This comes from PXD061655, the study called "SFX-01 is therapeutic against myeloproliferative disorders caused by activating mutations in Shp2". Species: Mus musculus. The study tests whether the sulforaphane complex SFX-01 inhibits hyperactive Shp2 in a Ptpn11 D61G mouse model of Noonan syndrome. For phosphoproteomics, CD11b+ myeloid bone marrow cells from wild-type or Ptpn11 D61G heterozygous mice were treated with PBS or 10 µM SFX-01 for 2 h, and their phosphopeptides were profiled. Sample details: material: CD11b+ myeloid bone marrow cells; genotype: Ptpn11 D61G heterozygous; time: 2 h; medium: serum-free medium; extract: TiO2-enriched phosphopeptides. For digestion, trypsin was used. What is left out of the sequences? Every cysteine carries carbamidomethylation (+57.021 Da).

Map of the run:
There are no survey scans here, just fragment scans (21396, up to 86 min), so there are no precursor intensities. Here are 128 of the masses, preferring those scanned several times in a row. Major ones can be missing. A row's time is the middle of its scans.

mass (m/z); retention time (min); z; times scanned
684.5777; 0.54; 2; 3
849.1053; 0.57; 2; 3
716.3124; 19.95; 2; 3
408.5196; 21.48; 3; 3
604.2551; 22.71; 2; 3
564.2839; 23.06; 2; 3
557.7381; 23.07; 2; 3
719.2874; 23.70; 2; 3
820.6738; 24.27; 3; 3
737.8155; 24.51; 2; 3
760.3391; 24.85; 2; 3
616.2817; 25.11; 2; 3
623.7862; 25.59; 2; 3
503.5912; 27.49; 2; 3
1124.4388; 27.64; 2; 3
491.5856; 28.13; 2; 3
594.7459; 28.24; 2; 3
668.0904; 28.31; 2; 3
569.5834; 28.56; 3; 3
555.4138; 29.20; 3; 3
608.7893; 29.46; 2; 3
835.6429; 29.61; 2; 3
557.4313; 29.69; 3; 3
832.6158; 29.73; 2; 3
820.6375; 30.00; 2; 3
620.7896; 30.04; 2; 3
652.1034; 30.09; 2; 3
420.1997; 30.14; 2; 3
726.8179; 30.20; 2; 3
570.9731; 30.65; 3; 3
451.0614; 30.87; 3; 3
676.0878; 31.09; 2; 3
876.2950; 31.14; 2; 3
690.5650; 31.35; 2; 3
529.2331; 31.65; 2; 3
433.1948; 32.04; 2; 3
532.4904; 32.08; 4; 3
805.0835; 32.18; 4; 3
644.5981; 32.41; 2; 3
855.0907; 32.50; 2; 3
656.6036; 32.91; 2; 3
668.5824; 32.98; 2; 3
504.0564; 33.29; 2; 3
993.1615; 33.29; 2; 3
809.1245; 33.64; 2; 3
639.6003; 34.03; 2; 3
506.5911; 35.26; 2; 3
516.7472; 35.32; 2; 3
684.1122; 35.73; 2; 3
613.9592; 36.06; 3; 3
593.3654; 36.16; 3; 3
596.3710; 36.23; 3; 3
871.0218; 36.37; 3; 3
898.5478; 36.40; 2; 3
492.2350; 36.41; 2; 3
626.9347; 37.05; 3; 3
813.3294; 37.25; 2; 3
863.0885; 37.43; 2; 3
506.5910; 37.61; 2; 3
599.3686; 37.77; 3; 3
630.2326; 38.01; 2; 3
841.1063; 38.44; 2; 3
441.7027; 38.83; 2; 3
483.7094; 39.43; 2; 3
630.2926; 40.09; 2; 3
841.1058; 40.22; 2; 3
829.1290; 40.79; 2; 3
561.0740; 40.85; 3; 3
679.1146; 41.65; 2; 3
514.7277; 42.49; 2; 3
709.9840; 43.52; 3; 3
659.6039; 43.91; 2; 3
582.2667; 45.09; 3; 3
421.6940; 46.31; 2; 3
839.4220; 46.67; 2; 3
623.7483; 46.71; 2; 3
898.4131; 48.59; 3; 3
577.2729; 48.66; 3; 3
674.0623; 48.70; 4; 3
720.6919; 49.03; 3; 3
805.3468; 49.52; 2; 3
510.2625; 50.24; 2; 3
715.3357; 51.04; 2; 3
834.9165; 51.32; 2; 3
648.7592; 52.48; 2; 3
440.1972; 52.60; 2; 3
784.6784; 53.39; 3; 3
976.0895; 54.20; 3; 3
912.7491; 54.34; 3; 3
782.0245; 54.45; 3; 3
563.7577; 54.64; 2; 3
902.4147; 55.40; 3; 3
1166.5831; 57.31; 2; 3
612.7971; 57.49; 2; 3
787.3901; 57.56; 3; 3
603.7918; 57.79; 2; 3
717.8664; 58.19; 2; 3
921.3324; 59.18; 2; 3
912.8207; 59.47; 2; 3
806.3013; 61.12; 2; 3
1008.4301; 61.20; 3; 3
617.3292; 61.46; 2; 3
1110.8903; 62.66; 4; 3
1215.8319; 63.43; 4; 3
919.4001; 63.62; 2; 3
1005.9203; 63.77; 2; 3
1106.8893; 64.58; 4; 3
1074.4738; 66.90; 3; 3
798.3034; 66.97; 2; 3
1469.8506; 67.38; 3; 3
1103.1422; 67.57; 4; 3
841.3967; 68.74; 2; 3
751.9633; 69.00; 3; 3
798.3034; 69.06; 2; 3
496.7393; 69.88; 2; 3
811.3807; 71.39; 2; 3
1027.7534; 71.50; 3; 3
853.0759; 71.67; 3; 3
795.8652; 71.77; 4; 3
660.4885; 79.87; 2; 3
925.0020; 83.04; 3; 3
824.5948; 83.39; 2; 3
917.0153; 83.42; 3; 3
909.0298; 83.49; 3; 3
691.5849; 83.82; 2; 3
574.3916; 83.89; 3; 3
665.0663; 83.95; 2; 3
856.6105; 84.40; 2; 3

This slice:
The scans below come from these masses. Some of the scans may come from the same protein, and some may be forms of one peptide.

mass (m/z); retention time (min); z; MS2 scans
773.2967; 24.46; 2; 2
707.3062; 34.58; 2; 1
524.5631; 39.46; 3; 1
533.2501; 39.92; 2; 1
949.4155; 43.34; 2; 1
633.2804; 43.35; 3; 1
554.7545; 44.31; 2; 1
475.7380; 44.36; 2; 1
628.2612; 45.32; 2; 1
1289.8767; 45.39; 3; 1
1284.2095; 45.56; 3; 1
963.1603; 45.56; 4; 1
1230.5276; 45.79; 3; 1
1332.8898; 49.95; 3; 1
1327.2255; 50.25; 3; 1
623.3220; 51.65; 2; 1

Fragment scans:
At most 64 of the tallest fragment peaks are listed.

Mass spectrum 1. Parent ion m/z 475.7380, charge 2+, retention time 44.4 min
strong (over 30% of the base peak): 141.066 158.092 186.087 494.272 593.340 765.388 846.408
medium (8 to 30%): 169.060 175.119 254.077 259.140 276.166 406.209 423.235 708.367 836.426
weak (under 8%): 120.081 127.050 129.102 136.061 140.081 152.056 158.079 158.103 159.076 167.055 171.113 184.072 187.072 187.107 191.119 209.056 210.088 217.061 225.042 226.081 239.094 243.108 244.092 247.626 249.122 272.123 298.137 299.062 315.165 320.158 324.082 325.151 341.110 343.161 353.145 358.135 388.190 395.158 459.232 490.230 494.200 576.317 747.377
Ranked matches:
1. NAGDVAFTR (confidence 99%)
Protein: Lactotransferrin (Ltf, P08071)
Assigned peaks:
120.081: imm(F)
158.092: a2
169.060: b2-NH3
171.113: VA internal
175.119: y1
186.087: b2
226.081: b3-NH3
243.108: b3
244.092: AGD internal
249.122: FT internal
259.140: y2-NH3
272.123: GDV internal
276.166: y2
320.158: AFT internal
341.110: b4-NH3
343.161: AGDV internal
358.135: b4
406.209: y3-NH3
423.235: y3
494.272: y4
576.317: y5-NH3
593.340: y5
708.367: y6
747.377: y7-H2O
765.388: y7
836.426: y8

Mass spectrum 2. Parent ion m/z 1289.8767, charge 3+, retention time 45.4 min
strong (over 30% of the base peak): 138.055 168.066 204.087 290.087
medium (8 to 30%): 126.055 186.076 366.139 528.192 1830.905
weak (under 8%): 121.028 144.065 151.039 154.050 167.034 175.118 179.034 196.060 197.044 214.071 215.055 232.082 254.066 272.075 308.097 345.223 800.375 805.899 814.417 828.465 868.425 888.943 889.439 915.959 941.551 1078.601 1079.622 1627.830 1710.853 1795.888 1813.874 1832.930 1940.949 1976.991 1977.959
Ranked matches:
1. N[+2237.7827]SSNFHLNQLQGLR as its M+2 isotope (confidence 90%)
Protein: Lactotransferrin (Ltf, P08071)
Assigned peaks:
138.055: HexNAc fragment
144.065: HexNAc fragment
168.066: HexNAc-2H2O
175.118: y1
186.076: HexNAc-H2O
204.087: HexNAc
290.087: NeuGc-H2O
308.097: NeuGc
345.223: y3
366.139: HexHexNAc
528.192: Hex2HexNAc
800.375: b7
814.417: Y0^2
828.465: y7
915.959: Y1^2
941.551: y8
1078.601: y9
1627.830: Y0
1830.905: Y1

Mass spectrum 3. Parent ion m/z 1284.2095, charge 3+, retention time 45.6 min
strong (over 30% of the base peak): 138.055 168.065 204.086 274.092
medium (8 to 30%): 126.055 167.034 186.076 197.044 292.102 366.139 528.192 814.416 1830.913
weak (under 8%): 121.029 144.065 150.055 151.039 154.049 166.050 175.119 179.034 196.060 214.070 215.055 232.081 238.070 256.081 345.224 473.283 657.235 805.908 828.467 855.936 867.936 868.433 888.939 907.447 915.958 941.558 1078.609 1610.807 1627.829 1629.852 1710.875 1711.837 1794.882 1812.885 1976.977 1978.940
Ranked matches:
1. N[+2221.7878]SSNFHLNQLQGLR as its M+1 isotope (confidence 90%)
Protein: Lactotransferrin (Ltf, P08071)
Assigned peaks:
138.055: HexNAc fragment
144.065: HexNAc fragment
168.065: HexNAc-2H2O
175.119: y1
186.076: HexNAc-H2O
204.086: HexNAc
274.092: NeuAc-H2O
292.102: NeuAc
345.224: y3
366.139: HexHexNAc
473.283: y4
528.192: Hex2HexNAc
657.235: HexHexNAcNeuAc
814.416: Y0^2
828.467: y7
915.958: Y1^2
941.558: y8
1078.609: y9
1627.829: Y0
1830.913: Y1
1976.977: Y1+Fuc

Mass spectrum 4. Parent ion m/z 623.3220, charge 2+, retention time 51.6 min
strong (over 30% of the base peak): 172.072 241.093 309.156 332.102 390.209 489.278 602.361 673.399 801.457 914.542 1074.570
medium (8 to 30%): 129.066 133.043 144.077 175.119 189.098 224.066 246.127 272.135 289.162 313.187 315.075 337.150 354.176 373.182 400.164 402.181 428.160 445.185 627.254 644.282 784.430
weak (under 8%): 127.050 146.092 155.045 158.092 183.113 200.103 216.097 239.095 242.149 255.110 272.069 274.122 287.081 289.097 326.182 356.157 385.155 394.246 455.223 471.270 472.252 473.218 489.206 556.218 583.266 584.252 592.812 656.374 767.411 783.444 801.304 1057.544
Ranked matches:
1. [+43.0058]-QCIQAIVTNR (confidence 85%)
Protein: Lactotransferrin (Ltf, P08071)
Assigned peaks:
133.043: imm(C(cam))
144.077: a1
158.092: y1-NH3
172.072: b1
175.119: y1
200.103: QA internal
216.097: TN internal
242.149: IQ internal
246.127: CI-CO internal
272.135: y2-NH3
274.122: CI internal
289.162: y2
313.187: IQA internal
315.075: b2-NH3
332.102: b2
373.182: y3-NH3
390.209: y3
402.181: CIQ internal
428.160: b3-NH3
445.185: b3
471.270: y4-H2O
472.252: y4-NH3
473.218: CIQA internal
489.278: y4
556.218: b4-NH3
602.361: y5
627.254: b5-NH3
644.282: b5
656.374: y6-NH3
673.399: y6
783.444: y7-H2O
784.430: y7-NH3
801.457: y7
914.542: y8
1057.544: y9-NH3
1074.570: y9

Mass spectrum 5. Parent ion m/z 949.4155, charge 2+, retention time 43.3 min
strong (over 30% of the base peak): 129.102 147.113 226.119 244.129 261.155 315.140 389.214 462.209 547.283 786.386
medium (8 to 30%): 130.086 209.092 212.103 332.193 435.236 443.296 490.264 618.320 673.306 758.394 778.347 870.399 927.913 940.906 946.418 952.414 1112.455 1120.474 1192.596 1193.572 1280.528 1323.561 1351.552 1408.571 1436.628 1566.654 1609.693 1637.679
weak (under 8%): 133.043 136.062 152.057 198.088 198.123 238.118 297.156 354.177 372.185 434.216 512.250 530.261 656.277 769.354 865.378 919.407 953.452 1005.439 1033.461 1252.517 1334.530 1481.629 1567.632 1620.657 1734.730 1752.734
Ranked matches:
1. [+43.0058]-DRFPNLCSSCAGTGANK (confidence 90%)
Protein: Lactotransferrin (Ltf, P08071)
Assigned peaks:
129.102: y1-H2O
130.086: y1-NH3
133.043: imm(C(cam))
147.113: y1
212.103: PN internal
244.129: y2-NH3
261.155: y2
315.140: b2
332.193: y3
372.185: y4-NH3
389.214: y4
434.216: a3
462.209: b3
490.264: y5
530.261: y6-NH3
547.283: y6
618.320: y7
656.277: b5-NH3
673.306: b5
758.394: a6
769.354: b6-NH3
778.347: y8
786.386: b6
865.378: y9
870.399: y16^2
940.906: prec-NH3^2
946.418: b7
952.414: y10
1033.461: b8
1112.455: y11
1120.474: b9
1323.561: a11
1334.530: b11-NH3
1351.552: b11
1408.571: b12
1436.628: y14
1566.654: b14
1609.693: a15
1620.657: b15-NH3
1637.679: b15

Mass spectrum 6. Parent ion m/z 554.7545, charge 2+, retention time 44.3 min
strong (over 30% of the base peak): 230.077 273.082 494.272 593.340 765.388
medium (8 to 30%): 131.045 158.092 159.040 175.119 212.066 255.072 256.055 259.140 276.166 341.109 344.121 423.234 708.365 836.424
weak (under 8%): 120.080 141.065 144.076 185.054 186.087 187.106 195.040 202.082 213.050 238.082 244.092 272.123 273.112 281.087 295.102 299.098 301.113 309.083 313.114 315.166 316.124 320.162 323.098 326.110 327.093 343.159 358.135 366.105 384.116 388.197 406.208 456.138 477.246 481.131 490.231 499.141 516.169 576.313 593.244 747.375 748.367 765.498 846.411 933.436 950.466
Relative to scan 1, this peptide measures about 158.03 Da heavier. Shared peaks include that scan's y1, y2, y3, y4, y5, y6, y7 and y8. Shifted by that mass: that scan's b2 to 344.121 (b3 here), b4 to 516.169 (b5 here).
Ranked matches:
1. [+43.0058]-DNAGDVAFTR (confidence 85%)
Protein: Lactotransferrin (Ltf, P08071)
Assigned peaks:
120.080: imm(F)
131.045: a1
158.092: y1-NH3
159.040: b1
175.119: y1
186.087: NA internal
244.092: AGD internal
255.072: b2-H2O
256.055: b2-NH3
259.140: y2-NH3
272.123: GDV internal
273.082: b2
276.166: y2
316.124: a3
320.162: AFT internal
326.110: b3-H2O
327.093: b3-NH3
343.159: AGDV internal
344.121: b3
358.135: NAGD internal
384.116: b4-NH3
406.208: y3-NH3
423.234: y3
477.246: y4-NH3
494.272: y4
499.141: b5-NH3
516.169: b5
576.313: y5-NH3
593.340: y5
708.365: y6
747.375: y7-H2O
748.367: y7-NH3
765.388: y7
836.424: y8
933.436: y9-NH3
950.466: y9

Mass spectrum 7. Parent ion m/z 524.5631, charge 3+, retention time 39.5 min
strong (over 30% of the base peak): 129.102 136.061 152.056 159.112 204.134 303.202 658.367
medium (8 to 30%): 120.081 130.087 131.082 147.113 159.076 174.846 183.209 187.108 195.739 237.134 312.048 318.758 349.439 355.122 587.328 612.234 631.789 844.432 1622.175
Ranked matches:
1. ASVES[+79.9663]SSGEAFHVGK (confidence 50%)
2. ASVESS[+79.9663]SGEAFHVGK (confidence 25%)
3. ASVESSS[+79.9663]GEAFHVGK (confidence 20%)
Too few site-determining ions to place the modification firmly.
Protein: Alpha-2-HS-glycoprotein (AHSG, P12763, Bos taurus), a common contaminant
Assigned peaks, assuming the first:
120.081: imm(F)
129.102: y1-H2O
130.087: y1-NH3
131.082: a2
147.113: y1
159.076: b2
187.108: y2-NH3
204.134: y2
237.134: HV internal
303.202: y3
587.328: y5
658.367: y6
844.432: y8

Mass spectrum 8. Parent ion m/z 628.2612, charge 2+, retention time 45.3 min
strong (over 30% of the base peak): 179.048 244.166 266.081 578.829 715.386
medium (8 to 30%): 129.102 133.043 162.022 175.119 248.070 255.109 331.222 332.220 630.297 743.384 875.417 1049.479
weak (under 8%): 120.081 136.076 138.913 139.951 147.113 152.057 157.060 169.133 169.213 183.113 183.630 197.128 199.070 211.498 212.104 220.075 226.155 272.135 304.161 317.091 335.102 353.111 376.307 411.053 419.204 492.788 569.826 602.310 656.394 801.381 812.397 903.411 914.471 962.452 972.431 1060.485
Ranked matches:
1. DRFPNLCSSC (confidence 99%)
Protein: Lactotransferrin (Ltf, P08071)
Assigned peaks:
120.081: imm(F)
133.043: imm(C(cam))
179.048: y1
212.104: PN internal
248.070: y2-H2O
255.109: b2-NH3
266.081: y2
272.135: b2
335.102: y3-H2O
353.111: y3
419.204: b3
630.297: b5
715.386: a6
743.384: b6
875.417: a7
903.411: b7
972.431: b8-H2O

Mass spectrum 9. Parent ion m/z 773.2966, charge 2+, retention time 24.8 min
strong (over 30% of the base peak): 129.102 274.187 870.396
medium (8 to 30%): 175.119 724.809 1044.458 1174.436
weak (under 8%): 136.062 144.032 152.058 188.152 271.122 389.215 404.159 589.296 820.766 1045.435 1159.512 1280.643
Ranked matches:
1. KCDSSPDS[+79.9663]AEDVR (confidence 90%)
Protein: Alpha-2-HS-glycoprotein (AHSG, P12763, Bos taurus), a common contaminant
Assigned peaks:
175.119: y1
271.122: b2-H2O
274.187: y2
389.215: y3
404.159: b3
589.296: y5
870.396: y8-H3PO4
1044.458: y10-H3PO4
1174.436: b11-H3PO4

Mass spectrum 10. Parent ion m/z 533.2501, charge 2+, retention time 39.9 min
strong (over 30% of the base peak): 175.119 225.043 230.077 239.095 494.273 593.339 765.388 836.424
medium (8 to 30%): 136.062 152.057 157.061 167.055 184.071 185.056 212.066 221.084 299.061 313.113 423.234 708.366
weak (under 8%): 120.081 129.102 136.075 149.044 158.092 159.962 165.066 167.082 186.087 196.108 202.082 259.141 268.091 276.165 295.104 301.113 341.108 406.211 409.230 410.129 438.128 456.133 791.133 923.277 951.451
Relative to scan 6, this peptide measures about 43.01 Da lighter. Recurring here: that scan's y1, y2, y3, y4, y5, y6, y7 and y8. Moved by the same mass: that scan's b2 to 230.077, b3 to 301.113.
Ranked matches:
1. DNAGDVAFTR (confidence 98%)
Protein: Lactotransferrin (Ltf, P08071)
Assigned peaks:
120.081: imm(F)
158.092: y1-NH3
175.119: y1
186.087: NA internal
202.082: a2
212.066: b2-H2O
230.077: b2
259.141: y2-NH3
276.165: y2
301.113: b3
341.108: b4-NH3
406.211: y3-NH3
423.234: y3
456.133: b5-NH3
494.273: y4
593.339: y5
708.366: y6
765.388: y7
836.424: y8

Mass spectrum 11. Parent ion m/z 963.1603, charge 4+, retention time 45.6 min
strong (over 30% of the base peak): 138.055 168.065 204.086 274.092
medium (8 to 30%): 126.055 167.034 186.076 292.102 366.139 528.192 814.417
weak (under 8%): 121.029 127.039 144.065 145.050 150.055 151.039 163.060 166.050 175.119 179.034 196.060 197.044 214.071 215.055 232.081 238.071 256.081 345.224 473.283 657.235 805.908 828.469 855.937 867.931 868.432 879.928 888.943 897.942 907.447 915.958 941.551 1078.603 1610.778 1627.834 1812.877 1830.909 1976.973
Ranked matches:
1. N[+2221.7878]SSNFHLNQLQGLR (confidence 90%)
Protein: Lactotransferrin (Ltf, P08071)
Assigned peaks:
138.055: HexNAc fragment
144.065: HexNAc fragment
168.065: HexNAc-2H2O
175.119: y1
186.076: HexNAc-H2O
204.086: HexNAc
274.092: NeuAc-H2O
292.102: NeuAc
345.224: y3
366.139: HexHexNAc
473.283: y4
528.192: Hex2HexNAc
657.235: HexHexNAcNeuAc
814.417: Y0^2
828.469: y7
915.958: Y1^2
941.551: y8
1078.603: y9
1627.834: Y0
1830.909: Y1
1976.973: Y1+Fuc

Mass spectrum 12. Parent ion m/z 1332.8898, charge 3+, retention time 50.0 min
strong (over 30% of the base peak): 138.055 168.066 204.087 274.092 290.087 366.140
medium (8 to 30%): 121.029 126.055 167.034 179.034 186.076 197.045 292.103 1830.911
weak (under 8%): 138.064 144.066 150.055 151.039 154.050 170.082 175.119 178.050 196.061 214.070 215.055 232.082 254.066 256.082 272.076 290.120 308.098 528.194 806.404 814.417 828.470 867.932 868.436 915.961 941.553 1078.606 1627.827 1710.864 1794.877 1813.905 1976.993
Ranked matches:
1. N[+2366.8253]SSNFHLNQLQGLR as its M+2 isotope (confidence 90%)
Protein: Lactotransferrin (Ltf, P08071)
Assigned peaks:
138.055: HexNAc fragment
144.066: HexNAc fragment
168.066: HexNAc-2H2O
175.119: y1
186.076: HexNAc-H2O
204.087: HexNAc
274.092: NeuAc-H2O
290.087: NeuGc-H2O
292.103: NeuAc
308.098: NeuGc
366.140: HexHexNAc
528.194: Hex2HexNAc
814.417: Y0^2
828.470: y7
915.961: Y1^2
941.553: y8
1078.606: y9
1627.827: Y0
1830.911: Y1
1976.993: Y1+Fuc

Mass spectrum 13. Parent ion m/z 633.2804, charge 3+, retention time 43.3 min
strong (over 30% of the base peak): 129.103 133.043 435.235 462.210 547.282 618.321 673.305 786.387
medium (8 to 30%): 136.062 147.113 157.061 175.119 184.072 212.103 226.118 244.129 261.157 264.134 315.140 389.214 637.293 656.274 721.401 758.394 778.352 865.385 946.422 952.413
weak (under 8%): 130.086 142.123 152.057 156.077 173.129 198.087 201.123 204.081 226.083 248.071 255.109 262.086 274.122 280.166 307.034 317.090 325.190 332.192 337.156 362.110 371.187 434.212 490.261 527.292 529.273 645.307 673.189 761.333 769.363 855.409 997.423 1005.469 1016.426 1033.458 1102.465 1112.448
The same neutral mass as scan 5, at another charge and at about the same time. Shared peaks include scan 5's y4, y5, y6, y7, y8, y9, y10 and y11.
Ranked matches:
1. [+43.0058]-DRFPNLCSSCAGTGANK (confidence 90%)
Protein: Lactotransferrin (Ltf, P08071)
Assigned peaks:
129.103: y1-H2O
130.086: y1-NH3
133.043: imm(C(cam))
147.113: y1
212.103: PN internal
244.129: y2-NH3
248.071: CS internal
261.157: y2
274.122: LC internal
315.140: b2
325.190: PNL internal
332.192: y3
337.156: b5^2
389.214: y4
434.212: a3
462.210: b3
490.261: y5
529.273: y6-H2O
547.282: y6
618.321: y7
645.307: a5
656.274: b5-NH3
673.305: b5
758.394: a6
761.333: y8-NH3
769.363: b6-NH3
778.352: y8
786.387: b6
865.385: y9
946.422: b7
952.413: y10
1016.426: b8-NH3
1033.458: b8
1102.465: b9-H2O
1112.448: y11

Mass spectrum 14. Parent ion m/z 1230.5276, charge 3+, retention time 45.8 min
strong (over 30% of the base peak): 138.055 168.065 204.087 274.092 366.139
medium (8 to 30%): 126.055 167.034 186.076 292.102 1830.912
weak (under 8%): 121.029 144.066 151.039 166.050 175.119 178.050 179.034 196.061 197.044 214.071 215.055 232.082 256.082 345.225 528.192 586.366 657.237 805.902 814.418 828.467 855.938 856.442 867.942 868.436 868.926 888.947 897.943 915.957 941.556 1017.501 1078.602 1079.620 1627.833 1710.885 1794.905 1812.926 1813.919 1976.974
Ranked matches:
1. N[+2059.7349]SSNFHLNQLQGLR as its M+2 isotope (confidence 90%)
Protein: Lactotransferrin (Ltf, P08071)
Assigned peaks:
138.055: HexNAc fragment
144.066: HexNAc fragment
168.065: HexNAc-2H2O
175.119: y1
186.076: HexNAc-H2O
204.087: HexNAc
274.092: NeuAc-H2O
292.102: NeuAc
345.225: y3
366.139: HexHexNAc
528.192: Hex2HexNAc
586.366: y5
657.237: HexHexNAcNeuAc
814.418: Y0^2
828.467: y7
915.957: Y1^2
941.556: y8
1017.501: Y2^2
1078.602: y9
1627.833: Y0
1830.912: Y1
1976.974: Y1+Fuc

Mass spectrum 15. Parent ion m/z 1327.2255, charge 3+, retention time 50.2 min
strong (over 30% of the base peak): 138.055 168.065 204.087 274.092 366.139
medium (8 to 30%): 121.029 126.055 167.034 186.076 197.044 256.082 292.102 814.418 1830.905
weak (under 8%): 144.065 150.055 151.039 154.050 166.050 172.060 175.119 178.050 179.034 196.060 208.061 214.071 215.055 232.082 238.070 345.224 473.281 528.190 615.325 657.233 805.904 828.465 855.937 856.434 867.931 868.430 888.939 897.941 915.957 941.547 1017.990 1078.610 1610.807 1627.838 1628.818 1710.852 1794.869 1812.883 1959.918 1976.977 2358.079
Ranked matches:
1. N[+2350.8304]SSNFHLNQLQGLR as its M+1 isotope (confidence 90%)
Protein: Lactotransferrin (Ltf, P08071)
Assigned peaks:
138.055: HexNAc fragment
144.065: HexNAc fragment
168.065: HexNAc-2H2O
175.119: y1
186.076: HexNAc-H2O
204.087: HexNAc
274.092: NeuAc-H2O
292.102: NeuAc
345.224: y3
366.139: HexHexNAc
473.281: y4
528.190: Hex2HexNAc
657.233: HexHexNAcNeuAc
814.418: Y0^2
828.465: y7
915.957: Y1^2
941.547: y8
1078.610: y9
1627.838: Y0
1830.905: Y1
1976.977: Y1+Fuc
2358.079: Y4

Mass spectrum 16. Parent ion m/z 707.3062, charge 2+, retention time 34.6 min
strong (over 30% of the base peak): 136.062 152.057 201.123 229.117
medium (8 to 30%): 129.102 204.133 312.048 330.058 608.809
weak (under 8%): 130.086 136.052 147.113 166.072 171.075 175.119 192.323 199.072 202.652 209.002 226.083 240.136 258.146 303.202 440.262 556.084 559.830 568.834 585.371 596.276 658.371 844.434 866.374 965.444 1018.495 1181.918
Ranked matches:
1. VES[+79.9663]SSGEAFHVGK (confidence 85%)
2. VESSS[+79.9663]GEAFHVGK (confidence 5%)
3. VESS[+79.9663]SGEAFHVGK (confidence 5%)
Too few site-determining ions to place the modification firmly.
Protein: Alpha-2-HS-glycoprotein (AHSG, P12763, Bos taurus), a common contaminant
Assigned peaks, assuming the first:
129.102: y1-H2O
130.086: y1-NH3
147.113: y1
201.123: a2
204.133: y2
229.117: b2
303.202: y3
440.262: y4
658.371: y6
844.434: y8
1018.495: y10

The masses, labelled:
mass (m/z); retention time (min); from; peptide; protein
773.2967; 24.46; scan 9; KCDSSPDS[+79.9663]AEDVR; AHSG of Bos taurus, a contaminant
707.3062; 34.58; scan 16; VES[+79.9663]SSGEAFHVGK (site uncertain); AHSG of Bos taurus, a contaminant
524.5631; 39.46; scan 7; ASVES[+79.9663]SSGEAFHVGK (site uncertain); AHSG of Bos taurus, a contaminant
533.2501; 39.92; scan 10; DNAGDVAFTR; Ltf
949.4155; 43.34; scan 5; [+43.0058]-DRFPNLCSSCAGTGANK; Ltf
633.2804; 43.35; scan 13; [+43.0058]-DRFPNLCSSCAGTGANK; Ltf
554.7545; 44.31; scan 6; [+43.0058]-DNAGDVAFTR; Ltf
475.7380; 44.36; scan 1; NAGDVAFTR; Ltf
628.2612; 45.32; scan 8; DRFPNLCSSC; Ltf
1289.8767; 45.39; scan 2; N[+2237.7827]SSNFHLNQLQGLR as its M+2 isotope; Ltf
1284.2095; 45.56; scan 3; N[+2221.7878]SSNFHLNQLQGLR as its M+1 isotope; Ltf
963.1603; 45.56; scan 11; N[+2221.7878]SSNFHLNQLQGLR; Ltf
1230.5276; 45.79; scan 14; N[+2059.7349]SSNFHLNQLQGLR as its M+2 isotope; Ltf
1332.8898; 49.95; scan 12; N[+2366.8253]SSNFHLNQLQGLR as its M+2 isotope; Ltf
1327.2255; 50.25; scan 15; N[+2350.8304]SSNFHLNQLQGLR as its M+1 isotope; Ltf
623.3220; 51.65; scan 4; [+43.0058]-QCIQAIVTNR; Ltf

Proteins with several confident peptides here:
- Scans 1, 2, 3, 4, 5, 6, 8, 10, 11, 12, 13, 14 and 15: 6 peptides of Lactotransferrin (Ltf, P08071). These scans cover residues 62-71, 118-131, 182-198 and 219-228 of its 707 residues.
- Scans 7, 9 and 16: 3 peptides of Alpha-2-HS-glycoprotein (AHSG, P12763, Bos taurus), a common contaminant. These scans cover residues 131-143 and 319-333 of its 359 residues.